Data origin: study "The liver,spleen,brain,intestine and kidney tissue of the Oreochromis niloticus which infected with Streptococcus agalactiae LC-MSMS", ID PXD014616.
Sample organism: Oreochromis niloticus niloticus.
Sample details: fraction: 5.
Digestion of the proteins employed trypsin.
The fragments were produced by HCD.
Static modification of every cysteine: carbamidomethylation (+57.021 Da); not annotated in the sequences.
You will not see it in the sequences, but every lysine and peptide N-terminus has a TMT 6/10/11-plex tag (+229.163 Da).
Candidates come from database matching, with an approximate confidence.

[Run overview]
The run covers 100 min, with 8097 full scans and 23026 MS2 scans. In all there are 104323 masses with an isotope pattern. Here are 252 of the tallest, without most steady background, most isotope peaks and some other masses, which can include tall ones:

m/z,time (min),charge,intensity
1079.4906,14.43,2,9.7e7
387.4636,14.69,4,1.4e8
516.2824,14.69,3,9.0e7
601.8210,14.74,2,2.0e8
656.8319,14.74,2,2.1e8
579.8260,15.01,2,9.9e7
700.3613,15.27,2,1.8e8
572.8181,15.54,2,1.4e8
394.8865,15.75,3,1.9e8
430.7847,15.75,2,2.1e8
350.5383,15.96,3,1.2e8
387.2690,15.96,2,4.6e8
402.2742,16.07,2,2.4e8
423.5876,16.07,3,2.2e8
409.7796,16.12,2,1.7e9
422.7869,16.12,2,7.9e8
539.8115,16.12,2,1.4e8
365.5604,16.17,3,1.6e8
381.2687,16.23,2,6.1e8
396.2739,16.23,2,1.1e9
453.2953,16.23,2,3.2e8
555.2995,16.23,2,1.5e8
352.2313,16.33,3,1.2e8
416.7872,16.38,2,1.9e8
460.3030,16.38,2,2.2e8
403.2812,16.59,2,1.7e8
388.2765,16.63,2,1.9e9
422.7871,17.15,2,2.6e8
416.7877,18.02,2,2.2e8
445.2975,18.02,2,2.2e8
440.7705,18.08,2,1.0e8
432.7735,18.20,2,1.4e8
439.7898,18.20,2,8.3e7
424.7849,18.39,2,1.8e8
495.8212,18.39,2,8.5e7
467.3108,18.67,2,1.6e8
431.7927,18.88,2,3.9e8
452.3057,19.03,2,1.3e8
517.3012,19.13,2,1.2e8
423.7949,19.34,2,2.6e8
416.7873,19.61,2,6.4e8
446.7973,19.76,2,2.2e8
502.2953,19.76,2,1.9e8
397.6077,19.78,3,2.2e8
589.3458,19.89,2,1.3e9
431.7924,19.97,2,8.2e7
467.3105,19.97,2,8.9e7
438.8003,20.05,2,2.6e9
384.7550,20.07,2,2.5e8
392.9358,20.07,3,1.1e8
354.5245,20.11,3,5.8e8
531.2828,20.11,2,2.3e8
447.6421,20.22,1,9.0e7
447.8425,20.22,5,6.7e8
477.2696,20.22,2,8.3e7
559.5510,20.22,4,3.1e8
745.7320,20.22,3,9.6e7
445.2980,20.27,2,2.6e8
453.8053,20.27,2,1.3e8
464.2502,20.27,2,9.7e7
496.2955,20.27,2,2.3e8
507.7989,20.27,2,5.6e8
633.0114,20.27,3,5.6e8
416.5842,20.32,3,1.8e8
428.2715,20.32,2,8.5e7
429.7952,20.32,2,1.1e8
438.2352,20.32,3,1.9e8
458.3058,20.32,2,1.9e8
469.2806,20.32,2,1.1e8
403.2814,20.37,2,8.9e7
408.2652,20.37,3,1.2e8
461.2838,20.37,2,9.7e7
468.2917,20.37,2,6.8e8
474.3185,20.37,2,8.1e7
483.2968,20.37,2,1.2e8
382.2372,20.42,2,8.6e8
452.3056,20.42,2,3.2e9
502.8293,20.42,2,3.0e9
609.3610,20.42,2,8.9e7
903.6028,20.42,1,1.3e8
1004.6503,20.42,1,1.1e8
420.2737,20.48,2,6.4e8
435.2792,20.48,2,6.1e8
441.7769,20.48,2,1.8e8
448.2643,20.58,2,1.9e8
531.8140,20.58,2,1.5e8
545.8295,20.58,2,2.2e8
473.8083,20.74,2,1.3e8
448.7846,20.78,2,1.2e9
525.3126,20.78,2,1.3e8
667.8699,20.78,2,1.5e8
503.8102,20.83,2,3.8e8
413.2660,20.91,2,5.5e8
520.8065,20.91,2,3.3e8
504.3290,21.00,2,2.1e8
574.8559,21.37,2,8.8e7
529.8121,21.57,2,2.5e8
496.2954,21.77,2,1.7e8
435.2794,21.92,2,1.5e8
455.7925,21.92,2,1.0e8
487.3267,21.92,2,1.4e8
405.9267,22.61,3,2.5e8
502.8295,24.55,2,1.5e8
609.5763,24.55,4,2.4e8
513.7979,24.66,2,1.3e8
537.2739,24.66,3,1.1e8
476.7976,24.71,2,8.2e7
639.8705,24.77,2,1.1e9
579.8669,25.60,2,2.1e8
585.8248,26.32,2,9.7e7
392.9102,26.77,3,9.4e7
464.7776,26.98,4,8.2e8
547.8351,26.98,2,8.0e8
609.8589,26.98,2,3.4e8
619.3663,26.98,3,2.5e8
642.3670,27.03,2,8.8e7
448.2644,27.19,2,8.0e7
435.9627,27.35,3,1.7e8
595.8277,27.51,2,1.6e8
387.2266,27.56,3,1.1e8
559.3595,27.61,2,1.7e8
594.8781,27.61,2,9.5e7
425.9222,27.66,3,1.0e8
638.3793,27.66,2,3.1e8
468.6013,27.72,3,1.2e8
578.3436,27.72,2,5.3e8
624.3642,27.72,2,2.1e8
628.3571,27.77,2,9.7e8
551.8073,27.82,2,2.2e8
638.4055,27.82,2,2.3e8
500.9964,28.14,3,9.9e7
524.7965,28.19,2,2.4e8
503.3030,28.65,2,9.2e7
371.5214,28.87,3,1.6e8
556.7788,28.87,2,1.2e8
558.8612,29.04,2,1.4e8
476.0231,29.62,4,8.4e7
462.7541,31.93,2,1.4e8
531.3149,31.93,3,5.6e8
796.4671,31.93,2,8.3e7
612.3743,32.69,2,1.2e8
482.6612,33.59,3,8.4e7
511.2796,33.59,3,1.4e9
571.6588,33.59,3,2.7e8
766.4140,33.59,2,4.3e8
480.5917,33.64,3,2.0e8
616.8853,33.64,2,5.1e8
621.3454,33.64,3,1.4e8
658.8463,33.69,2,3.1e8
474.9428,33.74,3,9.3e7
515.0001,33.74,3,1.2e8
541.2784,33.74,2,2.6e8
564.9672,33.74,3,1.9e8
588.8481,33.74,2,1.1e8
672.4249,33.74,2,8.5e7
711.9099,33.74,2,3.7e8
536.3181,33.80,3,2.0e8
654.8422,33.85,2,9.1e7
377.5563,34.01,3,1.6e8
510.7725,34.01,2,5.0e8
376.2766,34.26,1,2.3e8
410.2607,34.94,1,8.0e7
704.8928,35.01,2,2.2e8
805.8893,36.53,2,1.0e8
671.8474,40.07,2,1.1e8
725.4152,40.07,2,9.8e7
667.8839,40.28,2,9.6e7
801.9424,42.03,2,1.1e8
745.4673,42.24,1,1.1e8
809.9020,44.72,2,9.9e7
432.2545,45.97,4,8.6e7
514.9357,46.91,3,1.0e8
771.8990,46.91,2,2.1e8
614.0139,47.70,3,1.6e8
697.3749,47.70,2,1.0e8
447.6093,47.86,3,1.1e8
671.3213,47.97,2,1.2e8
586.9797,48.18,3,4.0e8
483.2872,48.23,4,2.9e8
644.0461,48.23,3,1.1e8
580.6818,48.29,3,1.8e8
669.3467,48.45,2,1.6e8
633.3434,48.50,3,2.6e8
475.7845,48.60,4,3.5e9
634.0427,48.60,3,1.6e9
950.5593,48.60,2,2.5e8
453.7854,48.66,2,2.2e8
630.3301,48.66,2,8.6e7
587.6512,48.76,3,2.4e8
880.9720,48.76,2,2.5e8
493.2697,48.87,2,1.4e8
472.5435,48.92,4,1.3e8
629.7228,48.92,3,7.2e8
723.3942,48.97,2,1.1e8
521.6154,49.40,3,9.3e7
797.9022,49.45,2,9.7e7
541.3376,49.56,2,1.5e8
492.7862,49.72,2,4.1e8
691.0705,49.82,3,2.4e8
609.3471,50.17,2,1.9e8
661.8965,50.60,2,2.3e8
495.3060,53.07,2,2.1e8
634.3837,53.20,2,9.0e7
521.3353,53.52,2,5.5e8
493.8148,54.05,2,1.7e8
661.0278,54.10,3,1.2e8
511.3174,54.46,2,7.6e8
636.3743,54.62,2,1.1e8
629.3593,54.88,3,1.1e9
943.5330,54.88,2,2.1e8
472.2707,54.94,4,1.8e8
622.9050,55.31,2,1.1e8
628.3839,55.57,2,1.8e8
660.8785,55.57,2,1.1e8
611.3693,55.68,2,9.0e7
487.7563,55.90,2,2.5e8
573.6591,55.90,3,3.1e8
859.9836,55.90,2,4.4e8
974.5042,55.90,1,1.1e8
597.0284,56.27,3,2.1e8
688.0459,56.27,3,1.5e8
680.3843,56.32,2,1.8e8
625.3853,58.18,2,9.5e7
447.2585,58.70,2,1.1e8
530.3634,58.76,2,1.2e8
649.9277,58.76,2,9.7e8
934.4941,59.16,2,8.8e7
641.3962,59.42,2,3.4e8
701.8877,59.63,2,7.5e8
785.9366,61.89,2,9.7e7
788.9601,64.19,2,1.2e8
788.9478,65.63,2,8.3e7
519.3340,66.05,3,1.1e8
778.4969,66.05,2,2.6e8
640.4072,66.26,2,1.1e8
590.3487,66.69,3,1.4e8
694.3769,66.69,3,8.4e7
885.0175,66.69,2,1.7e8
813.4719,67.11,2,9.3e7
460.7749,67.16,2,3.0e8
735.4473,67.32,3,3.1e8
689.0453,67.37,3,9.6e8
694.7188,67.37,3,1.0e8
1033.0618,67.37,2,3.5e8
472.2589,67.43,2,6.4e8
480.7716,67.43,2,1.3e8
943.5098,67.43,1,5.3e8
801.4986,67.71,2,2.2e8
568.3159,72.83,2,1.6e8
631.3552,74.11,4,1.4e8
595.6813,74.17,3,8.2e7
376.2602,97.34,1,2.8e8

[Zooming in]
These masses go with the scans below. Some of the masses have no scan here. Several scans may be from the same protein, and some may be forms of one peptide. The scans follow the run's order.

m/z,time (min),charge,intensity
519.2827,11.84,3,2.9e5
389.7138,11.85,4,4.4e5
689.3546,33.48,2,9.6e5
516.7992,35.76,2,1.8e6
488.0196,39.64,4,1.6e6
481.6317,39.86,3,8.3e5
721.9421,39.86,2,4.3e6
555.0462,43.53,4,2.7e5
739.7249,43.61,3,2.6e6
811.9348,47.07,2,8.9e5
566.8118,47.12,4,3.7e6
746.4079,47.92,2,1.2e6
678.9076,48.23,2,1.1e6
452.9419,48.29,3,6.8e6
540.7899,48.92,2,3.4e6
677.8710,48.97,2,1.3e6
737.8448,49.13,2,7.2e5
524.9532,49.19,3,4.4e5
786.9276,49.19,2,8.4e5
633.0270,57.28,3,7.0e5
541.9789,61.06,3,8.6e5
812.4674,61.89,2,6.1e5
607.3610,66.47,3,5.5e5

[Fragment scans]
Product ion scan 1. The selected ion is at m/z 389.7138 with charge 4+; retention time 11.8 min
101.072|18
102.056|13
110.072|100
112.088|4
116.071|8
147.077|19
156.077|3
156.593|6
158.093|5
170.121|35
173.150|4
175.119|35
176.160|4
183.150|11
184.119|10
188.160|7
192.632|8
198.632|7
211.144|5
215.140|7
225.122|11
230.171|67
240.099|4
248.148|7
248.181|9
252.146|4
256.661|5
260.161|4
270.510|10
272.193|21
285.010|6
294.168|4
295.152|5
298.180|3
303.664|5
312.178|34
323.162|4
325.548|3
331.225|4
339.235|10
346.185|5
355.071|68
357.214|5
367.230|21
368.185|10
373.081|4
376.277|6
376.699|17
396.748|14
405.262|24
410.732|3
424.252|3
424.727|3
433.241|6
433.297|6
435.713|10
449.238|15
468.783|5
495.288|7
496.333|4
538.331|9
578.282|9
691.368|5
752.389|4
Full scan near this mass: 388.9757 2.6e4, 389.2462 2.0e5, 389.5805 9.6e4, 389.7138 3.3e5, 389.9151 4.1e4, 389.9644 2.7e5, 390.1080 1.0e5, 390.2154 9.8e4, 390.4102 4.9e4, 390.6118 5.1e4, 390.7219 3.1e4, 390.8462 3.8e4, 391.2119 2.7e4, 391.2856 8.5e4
Assigned peaks:
ion	m/z
y(1)	175.119
y(2)	312.178
y(2)(2+)	156.593
y(3)	449.238
y(3)(2+)	225.122
y(4)	578.282
y(5)	691.368
y(5)(2+)	346.185
b(1)	367.230
b(1)(2+)	184.119
b(2)	495.288
b(2)(2+)	248.148
b(4)	752.389
b(4)(2+)	376.699
b(5)(2+)	433.241
y(1)-NH3	158.093
y(2)-H2O	294.168
y(2)-NH3	295.152
b(3)-NH3(2+)	303.664
b(4)-NH3(2+)	368.185
b(5)-NH3(2+)	424.727
a(1)	339.235
imm Q	101.072
imm E	102.056
imm H	110.072
imm R-NH3	112.088
whole tag	230.171
Best match: HQQELLEHHR (confidence 99%)

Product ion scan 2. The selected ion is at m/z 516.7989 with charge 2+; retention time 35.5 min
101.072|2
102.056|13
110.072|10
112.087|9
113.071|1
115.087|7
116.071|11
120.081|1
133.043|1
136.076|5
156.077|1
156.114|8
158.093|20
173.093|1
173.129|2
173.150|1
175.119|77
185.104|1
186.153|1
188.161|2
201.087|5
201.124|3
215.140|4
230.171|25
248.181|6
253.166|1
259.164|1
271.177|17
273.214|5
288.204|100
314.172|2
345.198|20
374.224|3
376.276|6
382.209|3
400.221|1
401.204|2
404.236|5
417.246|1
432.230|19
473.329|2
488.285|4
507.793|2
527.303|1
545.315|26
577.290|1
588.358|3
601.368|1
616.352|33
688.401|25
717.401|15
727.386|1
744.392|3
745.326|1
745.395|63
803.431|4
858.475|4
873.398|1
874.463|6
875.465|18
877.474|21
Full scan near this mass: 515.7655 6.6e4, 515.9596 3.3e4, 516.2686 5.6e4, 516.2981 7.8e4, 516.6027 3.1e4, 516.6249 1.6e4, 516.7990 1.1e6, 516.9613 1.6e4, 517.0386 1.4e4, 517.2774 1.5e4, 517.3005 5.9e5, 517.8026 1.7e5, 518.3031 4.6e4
Assigned peaks:
ion	m/z
y(1)	175.119
y(2)	288.204
y(3)	417.246
y(4)	488.285
y(5)	601.368
y(6)	688.401
b(1)	345.198
b(2)	432.230
b(3)	545.315
b(4)	616.352
b(5)	745.395
b(6)	858.475
y(1)-NH3	158.093
y(2)-NH3	271.177
y(3)-NH3	400.221
b(3)-H2O	527.303
b(5)-H2O	727.386
a(2)	404.236
a(4)	588.358
a(5)	717.401
prec-H2O(2+)	507.793
AE-CO internal	173.093
SI-CO internal	173.129
AE internal	201.087
SI internal	201.124
IAE internal	314.172
SIAE internal	401.204
imm E	102.056
imm R-NH3	112.087
whole tag	230.171
Best match: DSIAEIR (confidence 99%)

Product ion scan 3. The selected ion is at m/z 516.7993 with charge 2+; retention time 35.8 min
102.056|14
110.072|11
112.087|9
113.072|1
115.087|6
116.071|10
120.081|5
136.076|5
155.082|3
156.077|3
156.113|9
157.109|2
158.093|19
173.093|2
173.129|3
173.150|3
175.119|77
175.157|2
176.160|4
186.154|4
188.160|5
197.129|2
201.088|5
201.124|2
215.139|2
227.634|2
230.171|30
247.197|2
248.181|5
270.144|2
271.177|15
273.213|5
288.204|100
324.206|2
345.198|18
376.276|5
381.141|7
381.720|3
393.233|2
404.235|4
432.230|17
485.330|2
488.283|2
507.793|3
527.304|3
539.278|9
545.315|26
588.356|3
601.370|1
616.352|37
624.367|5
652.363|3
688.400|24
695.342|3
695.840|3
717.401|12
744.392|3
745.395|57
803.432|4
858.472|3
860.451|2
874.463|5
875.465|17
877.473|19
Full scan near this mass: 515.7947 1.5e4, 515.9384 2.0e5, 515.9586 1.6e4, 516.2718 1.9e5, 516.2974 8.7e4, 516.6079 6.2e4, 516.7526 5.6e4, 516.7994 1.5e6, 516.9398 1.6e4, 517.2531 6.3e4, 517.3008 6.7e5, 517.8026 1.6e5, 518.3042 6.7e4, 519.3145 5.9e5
The same precursor as scan 2 and at about the same time. Recurring here: that scan's b(4), b(5), b(6), y(1), y(2), y(4), y(5) and y(6).
Assigned peaks:
ion	m/z
y(1)	175.119
y(2)	288.204
y(4)	488.283
y(5)	601.370
y(6)	688.400
b(1)	345.198
b(2)	432.230
b(3)	545.315
b(4)	616.352
b(5)	745.395
b(6)	858.472
y(1)-H2O	157.109
y(1)-NH3	158.093
y(2)-NH3	271.177
b(3)-H2O	527.304
a(2)	404.235
a(4)	588.356
a(5)	717.401
prec-H2O(2+)	507.793
AE-CO internal	173.093
SI-CO internal	173.129
AE internal	201.088
SI internal	201.124
imm E	102.056
imm R-NH3	112.087
whole tag	230.171
Best match: DSIAEIR (confidence 98%)

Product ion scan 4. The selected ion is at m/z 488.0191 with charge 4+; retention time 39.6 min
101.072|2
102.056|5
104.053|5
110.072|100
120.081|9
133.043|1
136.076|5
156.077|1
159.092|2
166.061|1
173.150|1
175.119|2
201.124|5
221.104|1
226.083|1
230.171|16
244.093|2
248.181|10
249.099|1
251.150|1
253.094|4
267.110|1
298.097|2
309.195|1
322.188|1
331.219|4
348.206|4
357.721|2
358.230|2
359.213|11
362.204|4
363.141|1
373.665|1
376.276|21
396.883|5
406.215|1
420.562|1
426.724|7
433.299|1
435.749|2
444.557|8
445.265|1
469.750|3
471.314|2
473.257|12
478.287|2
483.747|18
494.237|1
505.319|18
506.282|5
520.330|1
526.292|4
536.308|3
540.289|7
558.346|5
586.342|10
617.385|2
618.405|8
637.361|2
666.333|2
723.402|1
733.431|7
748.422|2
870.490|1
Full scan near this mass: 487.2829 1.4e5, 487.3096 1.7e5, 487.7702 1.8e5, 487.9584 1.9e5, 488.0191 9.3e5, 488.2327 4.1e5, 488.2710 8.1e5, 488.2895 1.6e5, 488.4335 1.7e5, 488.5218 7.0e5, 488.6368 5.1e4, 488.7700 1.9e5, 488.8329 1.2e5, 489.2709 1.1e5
Assigned peaks:
ion	m/z
y(1)	376.276
y(2)	505.319
y(3)	618.405
y(4)	733.431
y(5)	870.490
y(5)(2+)	435.749
b(1)	359.213
b(2)	473.257
b(3)	586.342
b(4)	723.402
b(4)(2+)	362.204
b(5)(2+)	426.724
b(6)(2+)	483.747
b(7)(2+)	540.289
b(8)(3+)	406.215
b(9)(2+)	666.333
b(9)(3+)	444.557
a(1)	331.219
a(2)	445.265
a(3)	558.346
EN-H2O internal	226.083
EN internal	244.093
HE-H2O internal	249.099
LH internal	251.150
HD internal	253.094
HE internal	267.110
NLHE internal	494.237
imm E	102.056
imm H	110.072
whole tag	230.171
Best match: ENLHENLHDLEK (confidence 99%)

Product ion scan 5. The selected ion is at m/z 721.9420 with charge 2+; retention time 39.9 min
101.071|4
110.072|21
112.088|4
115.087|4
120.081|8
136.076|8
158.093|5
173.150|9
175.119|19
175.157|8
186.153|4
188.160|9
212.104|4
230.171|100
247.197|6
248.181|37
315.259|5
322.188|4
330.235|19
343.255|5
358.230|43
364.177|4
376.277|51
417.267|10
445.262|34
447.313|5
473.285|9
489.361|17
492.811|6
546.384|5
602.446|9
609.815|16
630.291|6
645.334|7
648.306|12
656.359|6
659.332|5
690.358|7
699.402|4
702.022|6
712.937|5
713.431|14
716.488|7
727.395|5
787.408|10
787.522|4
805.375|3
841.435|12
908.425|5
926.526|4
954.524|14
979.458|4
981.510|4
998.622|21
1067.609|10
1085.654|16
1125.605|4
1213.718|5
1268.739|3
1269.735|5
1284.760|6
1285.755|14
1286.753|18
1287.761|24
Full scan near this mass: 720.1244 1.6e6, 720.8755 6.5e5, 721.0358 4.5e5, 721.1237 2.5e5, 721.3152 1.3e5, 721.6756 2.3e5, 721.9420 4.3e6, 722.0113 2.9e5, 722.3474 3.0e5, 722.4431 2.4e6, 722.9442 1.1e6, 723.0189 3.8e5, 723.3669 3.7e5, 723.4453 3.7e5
Assigned peaks:
ion	m/z
y(1)	376.277
y(2)	489.361
y(3)	602.446
y(4)	716.488
y(5)	787.522
y(7)	998.622
y(8)	1085.654
b(1)	358.230
b(2)	445.262
b(4)	656.359
b(5)	727.395
b(6)	841.435
b(7)	954.524
b(8)	1067.609
a(1)	330.235
a(2)	417.267
a(5)	699.402
a(7)	926.526
prec-H2O(2+)	712.937
prec-NH3(2+)	713.431
imm Q	101.071
whole tag	230.171
Best match: QSPNANLIK (confidence 99%)

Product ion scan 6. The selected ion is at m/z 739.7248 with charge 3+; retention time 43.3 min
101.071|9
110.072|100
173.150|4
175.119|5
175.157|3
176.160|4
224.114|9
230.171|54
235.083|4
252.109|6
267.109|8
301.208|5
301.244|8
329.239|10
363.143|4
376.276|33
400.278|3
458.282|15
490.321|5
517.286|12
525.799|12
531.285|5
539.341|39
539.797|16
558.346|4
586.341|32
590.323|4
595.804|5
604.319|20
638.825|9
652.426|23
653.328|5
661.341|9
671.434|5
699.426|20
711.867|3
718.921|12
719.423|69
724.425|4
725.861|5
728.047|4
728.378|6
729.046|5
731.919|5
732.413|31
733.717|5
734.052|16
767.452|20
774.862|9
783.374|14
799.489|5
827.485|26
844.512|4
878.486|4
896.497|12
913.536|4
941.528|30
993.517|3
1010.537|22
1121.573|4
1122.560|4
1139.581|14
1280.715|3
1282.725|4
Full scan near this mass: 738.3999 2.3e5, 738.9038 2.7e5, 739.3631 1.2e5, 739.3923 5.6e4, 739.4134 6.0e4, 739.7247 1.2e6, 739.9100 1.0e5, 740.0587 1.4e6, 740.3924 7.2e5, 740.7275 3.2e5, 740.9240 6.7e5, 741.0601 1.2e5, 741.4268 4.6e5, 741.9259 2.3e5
Assigned peaks:
ion	m/z
y(1)	376.276
y(2)	539.341
y(3)	652.426
y(4)	767.452
y(5)	896.497
y(6)	1010.537
y(7)	1139.581
y(8)(2+)	638.825
b(1)	329.239
b(2)	458.282
b(3)	586.341
b(4)	699.426
b(5)	827.485
b(6)	941.528
b(7)(2+)	539.797
b(8)(2+)	604.319
b(9)(2+)	661.341
b(10)(2+)	725.861
b(11)(2+)	783.374
y(5)-H2O	878.486
y(6)-NH3	993.517
y(7)-H2O	1121.573
y(7)-NH3	1122.560
b(7)-NH3(2+)	531.285
b(8)-NH3(2+)	595.804
b(11)-NH3(2+)	774.862
a(1)	301.244
a(3)	558.346
a(4)	671.434
a(5)	799.489
a(6)	913.536
prec-H2O(3+)	733.717
prec-NH3(3+)	734.052
NH-CO internal	224.114
NH internal	252.109
HE internal	267.109
imm Q	101.071
imm H	110.072
whole tag	230.171
Best match: VEQLQNHENEDIYK (confidence 99%)

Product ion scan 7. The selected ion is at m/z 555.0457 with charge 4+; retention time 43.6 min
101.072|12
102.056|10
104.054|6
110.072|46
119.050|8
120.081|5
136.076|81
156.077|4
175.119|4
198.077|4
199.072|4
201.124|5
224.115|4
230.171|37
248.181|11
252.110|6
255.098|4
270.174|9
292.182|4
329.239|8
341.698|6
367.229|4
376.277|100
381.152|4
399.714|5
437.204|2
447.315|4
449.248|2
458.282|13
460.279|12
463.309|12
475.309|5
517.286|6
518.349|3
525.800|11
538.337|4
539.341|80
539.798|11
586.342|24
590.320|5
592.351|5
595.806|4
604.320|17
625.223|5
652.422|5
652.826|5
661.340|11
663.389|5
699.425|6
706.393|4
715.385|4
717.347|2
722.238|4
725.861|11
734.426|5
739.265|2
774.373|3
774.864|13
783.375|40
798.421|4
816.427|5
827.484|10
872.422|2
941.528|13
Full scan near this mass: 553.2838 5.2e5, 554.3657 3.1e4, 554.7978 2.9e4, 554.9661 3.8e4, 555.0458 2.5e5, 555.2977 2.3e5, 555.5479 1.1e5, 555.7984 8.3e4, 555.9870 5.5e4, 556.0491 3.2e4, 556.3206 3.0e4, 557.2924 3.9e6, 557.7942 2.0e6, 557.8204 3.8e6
Same neutral mass as scan 6, in a different charge state and at about the same time. Recurring here: scan 6's b(7)(2+), b(8)(2+), b(9)(2+), b(10)(2+), b(11)(2+), y(1), y(2) and y(3).
Assigned peaks:
ion	m/z
y(1)	376.277
y(2)	539.341
y(2)(2+)	270.174
y(3)	652.422
b(1)	329.239
b(2)	458.282
b(3)	586.342
b(4)	699.425
b(5)	827.484
b(6)	941.528
b(7)(2+)	539.798
b(8)(2+)	604.320
b(9)(2+)	661.340
b(10)(2+)	725.861
b(11)(2+)	783.375
b(8)-NH3(2+)	595.806
b(9)-NH3(2+)	652.826
b(10)-NH3(2+)	717.347
b(11)-H2O(2+)	774.373
b(11)-NH3(2+)	774.864
NH-CO internal	224.115
NH internal	252.110
NHE internal	381.152
imm Q	101.072
imm E	102.056
imm H	110.072
imm Y	136.076
whole tag	230.171
Best match: VEQLQNHENEDIYK (confidence 99%)

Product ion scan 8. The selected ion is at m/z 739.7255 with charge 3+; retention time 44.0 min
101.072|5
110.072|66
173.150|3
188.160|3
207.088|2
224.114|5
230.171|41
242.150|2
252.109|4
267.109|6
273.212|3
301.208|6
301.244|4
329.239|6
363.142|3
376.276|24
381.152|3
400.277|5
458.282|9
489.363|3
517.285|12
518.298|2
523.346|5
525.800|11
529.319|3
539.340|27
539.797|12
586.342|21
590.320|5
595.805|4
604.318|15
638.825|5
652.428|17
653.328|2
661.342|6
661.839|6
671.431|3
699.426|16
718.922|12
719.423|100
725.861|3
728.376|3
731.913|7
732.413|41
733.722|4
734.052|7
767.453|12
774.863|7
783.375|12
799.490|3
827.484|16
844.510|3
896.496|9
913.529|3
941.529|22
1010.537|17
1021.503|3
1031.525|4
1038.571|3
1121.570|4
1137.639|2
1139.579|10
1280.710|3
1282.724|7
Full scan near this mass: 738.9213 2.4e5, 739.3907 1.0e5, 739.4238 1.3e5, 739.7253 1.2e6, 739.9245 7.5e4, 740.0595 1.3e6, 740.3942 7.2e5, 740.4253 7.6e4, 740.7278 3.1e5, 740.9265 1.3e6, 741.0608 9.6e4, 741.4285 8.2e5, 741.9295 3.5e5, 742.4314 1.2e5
The same neutral mass as scan 7, at another charge and at about the same time. Recurring here: that scan's b(7)(2+), b(8)(2+), b(9)(2+), b(10)(2+), b(11)(2+), y(1), y(2) and y(3).
Assigned peaks:
ion	m/z
y(1)	376.276
y(2)	539.340
y(3)	652.428
y(4)	767.453
y(5)	896.496
y(6)	1010.537
y(7)	1139.579
y(8)(2+)	638.825
b(1)	329.239
b(2)	458.282
b(3)	586.342
b(4)	699.426
b(5)	827.484
b(6)	941.529
b(7)(2+)	539.797
b(8)(2+)	604.318
b(9)(2+)	661.342
b(10)(2+)	725.861
b(11)(2+)	783.375
y(7)-H2O	1121.570
b(8)-NH3(2+)	595.805
b(11)-NH3(2+)	774.863
a(1)	301.244
a(4)	671.431
a(5)	799.490
a(6)	913.529
prec-H2O(3+)	733.722
prec-NH3(3+)	734.052
NH-CO internal	224.114
QL internal	242.150
NH internal	252.109
HE internal	267.109
NHE-H2O internal	363.142
NHE internal	381.152
imm Q	101.072
imm H	110.072
whole tag	230.171
b(9)(2+) M+1	661.839
Best match: VEQLQNHENEDIYK (confidence 99%)

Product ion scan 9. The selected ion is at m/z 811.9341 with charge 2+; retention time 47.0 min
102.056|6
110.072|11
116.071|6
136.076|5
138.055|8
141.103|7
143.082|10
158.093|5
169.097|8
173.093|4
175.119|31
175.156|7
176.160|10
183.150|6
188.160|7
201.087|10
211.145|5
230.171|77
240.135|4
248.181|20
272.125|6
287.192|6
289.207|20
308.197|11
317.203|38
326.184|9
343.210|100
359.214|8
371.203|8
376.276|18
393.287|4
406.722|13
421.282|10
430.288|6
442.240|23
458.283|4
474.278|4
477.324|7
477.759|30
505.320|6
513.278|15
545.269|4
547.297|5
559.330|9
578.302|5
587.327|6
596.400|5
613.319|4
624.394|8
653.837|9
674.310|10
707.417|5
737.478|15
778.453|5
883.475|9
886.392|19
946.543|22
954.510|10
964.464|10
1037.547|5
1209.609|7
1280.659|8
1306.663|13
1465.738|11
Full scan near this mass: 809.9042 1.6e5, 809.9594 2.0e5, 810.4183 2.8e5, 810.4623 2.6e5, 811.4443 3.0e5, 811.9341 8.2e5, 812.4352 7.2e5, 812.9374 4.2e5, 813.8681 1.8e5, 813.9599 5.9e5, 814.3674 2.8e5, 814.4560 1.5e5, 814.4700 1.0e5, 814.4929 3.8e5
Assigned peaks:
ion	m/z
y(1)	175.119
y(3)	343.210
y(5)	545.269
y(6)	674.310
y(8)	886.392
y(11)	1209.609
y(12)	1306.663
y(12)(2+)	653.837
b(1)	317.203
b(4)	624.394
b(5)	737.478
b(10)	1280.659
y(1)-NH3	158.093
y(3)-NH3	326.184
a(1)	289.207
a(4)	596.400
PPI internal	308.197
PPII internal	421.282
imm E	102.056
whole tag	230.171
Best match: SPPIIPDESDPAR (confidence 99%)

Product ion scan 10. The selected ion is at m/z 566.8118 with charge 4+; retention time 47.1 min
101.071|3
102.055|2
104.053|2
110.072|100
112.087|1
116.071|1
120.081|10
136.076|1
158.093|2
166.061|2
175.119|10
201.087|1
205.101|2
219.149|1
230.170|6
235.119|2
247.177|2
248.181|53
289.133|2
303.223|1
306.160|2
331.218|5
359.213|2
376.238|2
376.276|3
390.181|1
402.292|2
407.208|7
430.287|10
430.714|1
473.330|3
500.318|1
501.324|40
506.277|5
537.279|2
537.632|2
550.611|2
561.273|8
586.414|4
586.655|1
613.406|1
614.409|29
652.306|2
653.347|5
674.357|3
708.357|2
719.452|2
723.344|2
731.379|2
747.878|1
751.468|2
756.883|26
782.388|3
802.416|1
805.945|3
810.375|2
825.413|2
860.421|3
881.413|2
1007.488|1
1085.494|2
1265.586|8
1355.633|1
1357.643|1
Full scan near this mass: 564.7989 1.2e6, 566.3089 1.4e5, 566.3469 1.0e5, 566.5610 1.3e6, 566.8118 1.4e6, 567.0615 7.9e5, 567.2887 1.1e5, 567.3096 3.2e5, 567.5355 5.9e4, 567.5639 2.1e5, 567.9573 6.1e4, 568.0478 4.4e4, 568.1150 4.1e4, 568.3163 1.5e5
Assigned peaks:
ion	m/z
y(1)	175.119
b(5)	731.379
b(6)	860.421
b(7)	1007.488
y(1)-NH3	158.093
imm Q	101.071
imm E	102.055
imm R-NH3	112.087
imm F	120.081
whole tag	230.170
Best match: GDVTEEFSTFFQKIR isolated at M+2 (confidence 55%)

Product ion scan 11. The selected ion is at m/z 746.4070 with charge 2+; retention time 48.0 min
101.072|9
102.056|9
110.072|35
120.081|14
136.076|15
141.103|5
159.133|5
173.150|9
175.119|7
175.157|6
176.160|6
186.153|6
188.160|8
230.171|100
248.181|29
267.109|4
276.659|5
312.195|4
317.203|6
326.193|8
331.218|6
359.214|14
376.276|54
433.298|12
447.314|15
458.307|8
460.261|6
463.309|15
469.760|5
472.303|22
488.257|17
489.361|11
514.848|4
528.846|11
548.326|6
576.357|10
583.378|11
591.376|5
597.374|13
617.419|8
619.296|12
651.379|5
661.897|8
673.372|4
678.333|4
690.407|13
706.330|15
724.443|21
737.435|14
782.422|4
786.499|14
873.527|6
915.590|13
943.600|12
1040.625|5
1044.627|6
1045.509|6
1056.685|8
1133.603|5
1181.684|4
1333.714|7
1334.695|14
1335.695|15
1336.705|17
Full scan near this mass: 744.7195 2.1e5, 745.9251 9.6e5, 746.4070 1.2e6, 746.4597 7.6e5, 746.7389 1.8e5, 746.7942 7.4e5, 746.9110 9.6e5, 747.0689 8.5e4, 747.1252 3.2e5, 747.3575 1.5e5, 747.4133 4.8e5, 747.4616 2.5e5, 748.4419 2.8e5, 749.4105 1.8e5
Assigned peaks:
ion	m/z
y(1)	376.276
y(2)	447.314
y(3)	576.357
y(5)	786.499
y(6)	873.527
y(8)	1133.603
b(1)	359.214
b(2)	488.257
b(3)	619.296
b(4)	706.330
b(7)	1045.509
a(1)	331.218
a(2)	460.261
a(4)	678.333
imm E	102.056
whole tag	230.171
Best match: EEMSPLEAK (confidence 90%)

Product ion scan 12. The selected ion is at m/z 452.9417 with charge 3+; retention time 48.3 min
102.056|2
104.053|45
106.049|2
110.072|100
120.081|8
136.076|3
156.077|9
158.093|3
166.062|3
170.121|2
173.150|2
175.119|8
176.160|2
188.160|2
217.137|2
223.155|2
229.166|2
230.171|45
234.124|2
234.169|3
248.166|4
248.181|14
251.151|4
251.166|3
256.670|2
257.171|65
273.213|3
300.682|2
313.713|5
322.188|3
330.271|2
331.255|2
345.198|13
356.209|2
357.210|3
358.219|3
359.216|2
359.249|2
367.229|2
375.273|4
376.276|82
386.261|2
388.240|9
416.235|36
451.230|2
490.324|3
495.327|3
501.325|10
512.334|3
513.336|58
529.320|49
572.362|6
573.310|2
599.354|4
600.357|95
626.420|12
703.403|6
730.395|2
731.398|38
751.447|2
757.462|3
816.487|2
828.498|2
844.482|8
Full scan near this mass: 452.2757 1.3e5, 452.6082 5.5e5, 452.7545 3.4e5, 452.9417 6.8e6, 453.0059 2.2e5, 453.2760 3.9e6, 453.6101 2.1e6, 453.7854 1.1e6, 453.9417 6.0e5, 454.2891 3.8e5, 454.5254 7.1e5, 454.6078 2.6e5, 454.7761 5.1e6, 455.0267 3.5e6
Assigned peaks:
ion	m/z
y(1)	376.276
y(2)	513.336
y(2)(2+)	257.171
y(3)	626.420
y(3)(2+)	313.713
y(4)	757.462
y(5)	828.498
b(1)	345.198
b(2)	416.235
b(3)	529.320
b(4)	600.357
b(5)	731.398
b(6)	844.482
y(1)-NH3	359.249
y(2)-H2O	495.327
a(2)	388.240
a(3)	501.325
a(4)	572.362
a(5)	703.403
a(6)	816.487
LH-CO internal	223.155
LH internal	251.151
imm M	104.053
imm H	110.072
whole tag	230.171
Best match: DAIAMLHK (confidence 99%)

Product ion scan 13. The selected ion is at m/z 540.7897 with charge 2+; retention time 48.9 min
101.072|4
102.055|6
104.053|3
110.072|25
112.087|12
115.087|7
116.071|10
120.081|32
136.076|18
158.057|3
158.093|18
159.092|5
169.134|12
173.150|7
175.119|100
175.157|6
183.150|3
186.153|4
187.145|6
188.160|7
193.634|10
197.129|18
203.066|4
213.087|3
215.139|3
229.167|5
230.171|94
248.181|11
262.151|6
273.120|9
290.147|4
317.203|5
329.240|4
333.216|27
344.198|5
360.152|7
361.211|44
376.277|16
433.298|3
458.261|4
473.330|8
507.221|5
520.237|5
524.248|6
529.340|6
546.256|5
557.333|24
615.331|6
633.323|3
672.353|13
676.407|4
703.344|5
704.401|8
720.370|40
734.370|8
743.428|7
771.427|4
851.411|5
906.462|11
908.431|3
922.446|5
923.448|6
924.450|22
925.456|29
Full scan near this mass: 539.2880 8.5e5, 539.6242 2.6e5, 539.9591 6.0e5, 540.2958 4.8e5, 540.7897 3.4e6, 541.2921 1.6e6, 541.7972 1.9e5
Assigned peaks:
ion	m/z
y(1)	175.119
y(2)	290.147
y(4)	524.248
y(6)	720.370
b(1)	361.211
b(2)	458.261
b(3)	557.333
b(4)	704.401
b(6)	906.462
y(1)-NH3	158.093
y(2)-NH3	273.120
y(3)-NH3	360.152
y(4)-NH3	507.221
y(6)-NH3	703.344
a(1)	333.216
a(3)	529.340
a(4)	676.407
PV-CO internal	169.134
PV internal	197.129
SD internal	203.066
PVF internal	344.198
PVFSD internal	546.256
imm M	104.053
imm R-NH3	112.087
imm F	120.081
whole tag	230.171
Best match: MPVFSDR (confidence 99%)

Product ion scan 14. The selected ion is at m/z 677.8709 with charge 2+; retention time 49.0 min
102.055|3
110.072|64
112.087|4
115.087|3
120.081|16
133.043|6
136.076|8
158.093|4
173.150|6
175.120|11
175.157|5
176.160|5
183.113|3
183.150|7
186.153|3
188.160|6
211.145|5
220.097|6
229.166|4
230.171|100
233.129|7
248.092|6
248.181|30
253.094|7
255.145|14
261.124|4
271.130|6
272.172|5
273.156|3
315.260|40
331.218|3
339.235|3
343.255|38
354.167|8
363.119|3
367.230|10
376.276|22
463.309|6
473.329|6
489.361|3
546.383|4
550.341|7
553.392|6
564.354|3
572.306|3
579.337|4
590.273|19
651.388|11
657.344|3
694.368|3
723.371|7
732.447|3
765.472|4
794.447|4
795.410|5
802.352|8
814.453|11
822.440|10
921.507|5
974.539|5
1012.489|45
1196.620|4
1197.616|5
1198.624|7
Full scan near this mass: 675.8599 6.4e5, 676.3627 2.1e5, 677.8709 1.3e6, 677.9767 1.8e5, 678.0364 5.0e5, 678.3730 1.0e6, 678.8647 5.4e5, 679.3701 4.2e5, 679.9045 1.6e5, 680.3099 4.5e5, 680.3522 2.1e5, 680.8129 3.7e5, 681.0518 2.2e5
Assigned peaks:
ion	m/z
y(1)	175.120
y(2)	272.172
y(5)	590.273
y(7)	802.352
y(9)	1012.489
b(1)	343.255
b(3)	553.392
b(5)	765.472
y(1)-NH3	158.093
y(2)-NH3	255.145
a(1)	315.260
imm R-NH3	112.087
imm C(cam)	133.043
whole tag	230.171
Best match: IPLPDCSAPR (confidence 99%)

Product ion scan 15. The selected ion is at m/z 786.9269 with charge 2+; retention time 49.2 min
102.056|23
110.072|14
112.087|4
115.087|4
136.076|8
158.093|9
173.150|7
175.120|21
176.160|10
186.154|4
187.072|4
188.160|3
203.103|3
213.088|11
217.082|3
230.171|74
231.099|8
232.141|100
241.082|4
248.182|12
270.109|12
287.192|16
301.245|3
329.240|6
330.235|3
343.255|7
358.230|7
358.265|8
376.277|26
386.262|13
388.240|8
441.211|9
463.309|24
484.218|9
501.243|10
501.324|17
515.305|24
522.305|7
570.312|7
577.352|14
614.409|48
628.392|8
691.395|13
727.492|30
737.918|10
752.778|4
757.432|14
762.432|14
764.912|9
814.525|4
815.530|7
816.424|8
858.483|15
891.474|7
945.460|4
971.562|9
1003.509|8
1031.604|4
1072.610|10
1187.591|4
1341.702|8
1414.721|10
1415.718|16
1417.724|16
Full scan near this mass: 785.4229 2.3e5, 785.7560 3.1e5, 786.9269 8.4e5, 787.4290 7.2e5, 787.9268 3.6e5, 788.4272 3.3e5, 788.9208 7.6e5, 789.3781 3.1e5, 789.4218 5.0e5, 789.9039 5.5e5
Assigned peaks:
ion	m/z
y(1)	175.120
y(2)	232.141
y(5)	501.243
y(8)	816.424
y(9)	945.460
y(11)	1187.591
b(1)	287.192
b(2)	386.262
b(3)	515.305
b(4)	628.392
b(5)	757.432
b(6)	858.483
b(7)	971.562
b(8)	1072.610
b(11)	1341.702
y(1)-NH3	158.093
y(5)-NH3	484.218
a(2)	358.265
PGD internal	270.109
imm E	102.056
imm R-NH3	112.087
whole tag	230.171
Best match: GVEIETITPGDGR (confidence 99%)

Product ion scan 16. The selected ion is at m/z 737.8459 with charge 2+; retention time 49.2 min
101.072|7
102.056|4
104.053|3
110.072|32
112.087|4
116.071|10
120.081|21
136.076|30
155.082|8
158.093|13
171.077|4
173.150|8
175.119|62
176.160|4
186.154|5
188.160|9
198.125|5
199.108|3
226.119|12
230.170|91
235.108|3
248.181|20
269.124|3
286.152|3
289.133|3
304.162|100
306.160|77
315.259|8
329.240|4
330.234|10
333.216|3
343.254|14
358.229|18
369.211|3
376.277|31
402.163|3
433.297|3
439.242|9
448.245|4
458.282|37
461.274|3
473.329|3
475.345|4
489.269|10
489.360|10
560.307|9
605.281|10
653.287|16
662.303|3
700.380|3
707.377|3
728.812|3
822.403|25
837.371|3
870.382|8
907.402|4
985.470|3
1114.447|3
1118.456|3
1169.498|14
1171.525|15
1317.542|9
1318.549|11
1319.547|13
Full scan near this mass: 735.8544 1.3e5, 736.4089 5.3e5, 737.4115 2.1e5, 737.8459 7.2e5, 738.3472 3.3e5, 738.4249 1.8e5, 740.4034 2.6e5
Assigned peaks:
ion	m/z
y(1)	175.119
y(2)	304.162
y(5)	653.287
b(1)	358.229
b(2)	489.269
b(3)	560.307
b(4)	707.377
b(5)	822.403
b(6)	985.470
b(8)	1171.525
y(1)-NH3	158.093
y(2)-H2O	286.152
y(3)-NH3	402.163
a(1)	330.234
a(2)	461.274
imm Q	101.072
imm E	102.056
imm M	104.053
imm R-NH3	112.087
imm F	120.081
imm Y	136.076
whole tag	230.170
Best match: QMAFDYADER (confidence 99%)

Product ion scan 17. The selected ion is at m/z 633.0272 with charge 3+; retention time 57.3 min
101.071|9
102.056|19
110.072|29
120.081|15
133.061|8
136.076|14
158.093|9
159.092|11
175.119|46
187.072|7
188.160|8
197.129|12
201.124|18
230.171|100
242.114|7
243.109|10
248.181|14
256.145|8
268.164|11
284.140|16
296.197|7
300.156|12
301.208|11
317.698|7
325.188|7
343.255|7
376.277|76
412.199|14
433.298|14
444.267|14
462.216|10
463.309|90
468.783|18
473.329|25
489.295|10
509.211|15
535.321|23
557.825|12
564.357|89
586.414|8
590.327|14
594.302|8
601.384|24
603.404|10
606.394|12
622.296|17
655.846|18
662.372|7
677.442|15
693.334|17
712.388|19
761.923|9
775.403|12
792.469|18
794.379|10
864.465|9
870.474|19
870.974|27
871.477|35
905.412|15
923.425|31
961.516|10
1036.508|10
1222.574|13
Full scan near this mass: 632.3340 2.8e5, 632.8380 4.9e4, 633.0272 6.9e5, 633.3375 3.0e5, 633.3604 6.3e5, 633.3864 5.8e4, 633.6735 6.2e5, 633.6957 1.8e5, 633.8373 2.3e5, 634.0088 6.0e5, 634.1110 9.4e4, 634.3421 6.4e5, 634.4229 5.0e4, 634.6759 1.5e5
Assigned peaks:
ion	m/z
y(1)	175.119
y(8)	961.516
b(4)(2+)	468.783
b(6)(2+)	590.327
b(7)(2+)	655.846
b(8)(2+)	712.388
b(9)(2+)	761.923
y(1)-NH3	158.093
imm E	102.056
imm F	120.081
whole tag	230.171
Best match: SFKDNEMLVLSR (confidence 90%)

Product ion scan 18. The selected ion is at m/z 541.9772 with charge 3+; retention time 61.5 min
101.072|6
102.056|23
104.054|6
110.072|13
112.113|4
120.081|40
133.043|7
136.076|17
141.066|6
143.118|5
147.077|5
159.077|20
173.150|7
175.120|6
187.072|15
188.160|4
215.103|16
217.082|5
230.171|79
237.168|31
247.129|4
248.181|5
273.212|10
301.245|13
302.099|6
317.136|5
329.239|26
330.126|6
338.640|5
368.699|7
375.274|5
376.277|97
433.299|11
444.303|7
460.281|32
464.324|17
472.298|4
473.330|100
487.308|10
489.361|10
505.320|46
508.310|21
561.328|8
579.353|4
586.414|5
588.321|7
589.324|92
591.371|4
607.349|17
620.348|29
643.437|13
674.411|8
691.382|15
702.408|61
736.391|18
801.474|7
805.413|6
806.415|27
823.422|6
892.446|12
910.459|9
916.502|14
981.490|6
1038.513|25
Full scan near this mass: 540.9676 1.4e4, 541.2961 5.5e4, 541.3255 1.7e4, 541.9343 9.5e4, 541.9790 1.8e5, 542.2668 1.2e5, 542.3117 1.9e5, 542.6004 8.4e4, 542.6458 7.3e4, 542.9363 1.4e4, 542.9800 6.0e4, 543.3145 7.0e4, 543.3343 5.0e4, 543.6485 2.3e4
Assigned peaks:
ion	m/z
y(1)	376.277
y(2)	473.330
y(2)(2+)	237.168
y(3)	586.414
y(4)	643.437
b(1)	329.239
b(2)	460.281
b(3)	607.349
b(4)	736.391
b(5)	823.422
b(6)	910.459
b(7)	981.490
b(8)	1038.513
b(5)-H2O	805.413
b(6)-H2O	892.446
a(1)	301.245
a(3)	579.353
SA-H2O internal	141.066
SA internal	159.077
ES internal	217.082
imm E	102.056
imm M	104.054
imm F	120.081
whole tag	230.171
Best match: VMFESSAGLPK (confidence 99%)

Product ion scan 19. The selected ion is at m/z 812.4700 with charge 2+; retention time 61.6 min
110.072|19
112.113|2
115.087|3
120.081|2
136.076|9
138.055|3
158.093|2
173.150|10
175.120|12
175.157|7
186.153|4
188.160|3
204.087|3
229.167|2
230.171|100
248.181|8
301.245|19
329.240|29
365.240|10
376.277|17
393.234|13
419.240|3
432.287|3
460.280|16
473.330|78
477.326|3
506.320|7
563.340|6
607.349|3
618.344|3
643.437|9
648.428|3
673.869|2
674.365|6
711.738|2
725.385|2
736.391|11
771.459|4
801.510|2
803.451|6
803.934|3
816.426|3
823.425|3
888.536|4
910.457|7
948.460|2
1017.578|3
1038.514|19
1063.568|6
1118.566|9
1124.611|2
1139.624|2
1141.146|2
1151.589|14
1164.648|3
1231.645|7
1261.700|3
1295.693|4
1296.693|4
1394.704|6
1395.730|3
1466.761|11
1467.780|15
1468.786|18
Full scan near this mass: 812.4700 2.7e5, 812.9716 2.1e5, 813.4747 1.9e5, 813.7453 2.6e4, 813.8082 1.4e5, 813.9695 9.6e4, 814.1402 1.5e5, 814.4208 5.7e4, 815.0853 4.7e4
The same neutral mass as scan 18, in a different charge state and at about the same time. Shared peaks include scan 18's b(3), b(4), b(5), b(6), b(8), y(1), y(2) and y(4).
Assigned peaks:
ion	m/z
y(1)	376.277
y(2)	473.330
y(4)	643.437
y(6)	801.510
y(7)	888.536
y(8)	1017.578
y(9)	1164.648
y(10)	1295.693
b(1)	329.240
b(2)	460.280
b(3)	607.349
b(4)	736.391
b(5)	823.425
b(6)	910.457
b(8)	1038.514
a(1)	301.245
a(2)	432.287
imm F	120.081
whole tag	230.171
y(10) M+1	1296.693
Best match: VMFESSAGLPK (confidence 90%)

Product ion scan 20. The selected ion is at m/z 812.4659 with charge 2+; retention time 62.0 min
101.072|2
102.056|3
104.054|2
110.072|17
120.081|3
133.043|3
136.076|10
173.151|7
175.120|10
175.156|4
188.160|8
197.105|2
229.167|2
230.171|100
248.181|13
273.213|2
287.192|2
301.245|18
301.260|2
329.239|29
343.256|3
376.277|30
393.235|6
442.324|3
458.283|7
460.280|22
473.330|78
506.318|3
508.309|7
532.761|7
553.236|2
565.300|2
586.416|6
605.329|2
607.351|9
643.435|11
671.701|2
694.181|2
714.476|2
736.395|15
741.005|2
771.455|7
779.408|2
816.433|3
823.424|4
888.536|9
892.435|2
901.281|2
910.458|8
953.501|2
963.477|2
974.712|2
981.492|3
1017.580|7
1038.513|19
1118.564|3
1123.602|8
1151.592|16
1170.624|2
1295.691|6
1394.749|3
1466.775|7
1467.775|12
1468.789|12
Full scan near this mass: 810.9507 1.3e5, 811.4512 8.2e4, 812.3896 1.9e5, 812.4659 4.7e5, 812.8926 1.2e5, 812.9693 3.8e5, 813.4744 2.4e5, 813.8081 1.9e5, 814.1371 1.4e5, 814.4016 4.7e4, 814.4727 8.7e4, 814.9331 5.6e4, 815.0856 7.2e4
Same neutral mass as scan 18, in a different charge state and at about the same time. Recurring here: scan 18's b(5), b(6), b(7), b(8), y(1), y(2), y(3) and y(4).
Assigned peaks:
ion	m/z
y(1)	376.277
y(2)	473.330
y(3)	586.416
y(4)	643.435
y(5)	714.476
y(7)	888.536
y(8)	1017.580
y(10)	1295.691
b(1)	329.239
b(2)	460.280
b(3)	607.351
b(4)	736.395
b(5)	823.424
b(6)	910.458
b(7)	981.492
b(8)	1038.513
b(9)	1151.592
b(7)-H2O	963.477
a(1)	301.245
a(7)	953.501
a(9)	1123.602
imm E	102.056
imm M	104.054
imm F	120.081
whole tag	230.171
Best match: VMFESSAGLPK (confidence 99%)

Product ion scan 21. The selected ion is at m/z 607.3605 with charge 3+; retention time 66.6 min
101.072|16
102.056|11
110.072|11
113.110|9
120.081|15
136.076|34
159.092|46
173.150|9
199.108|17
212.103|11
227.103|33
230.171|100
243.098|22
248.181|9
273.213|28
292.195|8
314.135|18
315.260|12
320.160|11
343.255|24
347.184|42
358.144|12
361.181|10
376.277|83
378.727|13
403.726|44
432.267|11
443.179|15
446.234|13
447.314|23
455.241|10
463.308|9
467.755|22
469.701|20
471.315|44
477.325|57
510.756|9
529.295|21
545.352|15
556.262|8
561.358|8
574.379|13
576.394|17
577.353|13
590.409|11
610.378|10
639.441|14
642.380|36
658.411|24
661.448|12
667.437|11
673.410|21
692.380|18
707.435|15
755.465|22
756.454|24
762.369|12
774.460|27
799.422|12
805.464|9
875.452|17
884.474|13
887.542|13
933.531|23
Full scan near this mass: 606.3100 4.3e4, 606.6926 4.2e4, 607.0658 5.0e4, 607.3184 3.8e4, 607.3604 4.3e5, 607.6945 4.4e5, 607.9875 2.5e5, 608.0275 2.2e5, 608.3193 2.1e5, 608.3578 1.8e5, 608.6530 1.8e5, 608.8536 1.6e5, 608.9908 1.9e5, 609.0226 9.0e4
Assigned peaks:
ion	m/z
y(1)	376.277
y(2)	477.325
y(3)	576.394
y(4)	707.435
y(6)	933.531
b(2)	432.267
b(3)	545.352
b(4)	673.410
b(5)	774.460
b(6)	887.542
b(5)-H2O	756.454
PEM internal	358.144
imm Q	101.072
imm E	102.056
whole tag	230.171
Best match: TTLQTLPEMVTK (confidence 99%)

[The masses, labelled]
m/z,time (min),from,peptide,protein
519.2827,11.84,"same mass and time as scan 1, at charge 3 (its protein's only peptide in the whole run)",HQQELLEHHR,HDAC4 (rests on one peptide)
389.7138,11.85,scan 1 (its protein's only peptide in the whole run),HQQELLEHHR,HDAC4 (rests on one peptide)
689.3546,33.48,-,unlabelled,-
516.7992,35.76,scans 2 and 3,DSIAEIR,STAG2
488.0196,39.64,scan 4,ENLHENLHDLEK,PALD1
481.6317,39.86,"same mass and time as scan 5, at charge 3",QSPNANLIK,STAG2
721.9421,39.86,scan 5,QSPNANLIK,STAG2
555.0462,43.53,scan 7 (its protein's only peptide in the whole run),VEQLQNHENEDIYK,KPNA4 (rests on one peptide)
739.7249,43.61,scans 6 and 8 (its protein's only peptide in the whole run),VEQLQNHENEDIYK,KPNA4 (rests on one peptide)
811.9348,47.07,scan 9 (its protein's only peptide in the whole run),SPPIIPDESDPAR,aldh16a1 (rests on one peptide)
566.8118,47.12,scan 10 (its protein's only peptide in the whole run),GDVTEEFSTFFQKIR isolated at M+2 (uncertain),"LETM1, if the peptide is right (rests on one peptide)"
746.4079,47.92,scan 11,EEMSPLEAK,SSB
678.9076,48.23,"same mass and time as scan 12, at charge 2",DAIAMLHK,STAG2
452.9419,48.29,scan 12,DAIAMLHK,STAG2
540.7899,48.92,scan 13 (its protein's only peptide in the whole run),MPVFSDR,CYP1A (rests on one peptide)
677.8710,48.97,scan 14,IPLPDCSAPR,PALD1
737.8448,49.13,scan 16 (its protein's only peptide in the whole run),QMAFDYADER,MRPS14 (rests on one peptide)
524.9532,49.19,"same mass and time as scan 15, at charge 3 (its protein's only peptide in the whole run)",GVEIETITPGDGR,peptidylprolyl isomerase (A0A669EC35) (rests on one peptide)
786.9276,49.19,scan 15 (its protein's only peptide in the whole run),GVEIETITPGDGR,peptidylprolyl isomerase (A0A669EC35) (rests on one peptide)
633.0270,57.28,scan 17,SFKDNEMLVLSR,SSB
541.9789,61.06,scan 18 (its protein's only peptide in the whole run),VMFESSAGLPK,tpte (rests on one peptide)
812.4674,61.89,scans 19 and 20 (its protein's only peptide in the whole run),VMFESSAGLPK,tpte (rests on one peptide)
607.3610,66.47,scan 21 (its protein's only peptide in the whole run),TTLQTLPEMVTK,LETM1 (rests on one peptide)

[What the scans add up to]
- Scans 2, 3, 5 and 12: 3 peptides of Cohesin subunit SA (STAG2, A0A669B3P9). These scans cover residues 299-305, 454-462 and 968-975 of its 1280 residues.
- Scans 4 and 14: 2 peptides of Paladin (PALD1, A0A669BJ76). These scans cover residues 211-222 and 665-674 of its 895 residues.
- Scans 11 and 17: 2 peptides of Small RNA binding exonuclease protection factor La (SSB, A0A669B0A8). These scans cover residues 6-14 and 173-184 of its 380 residues.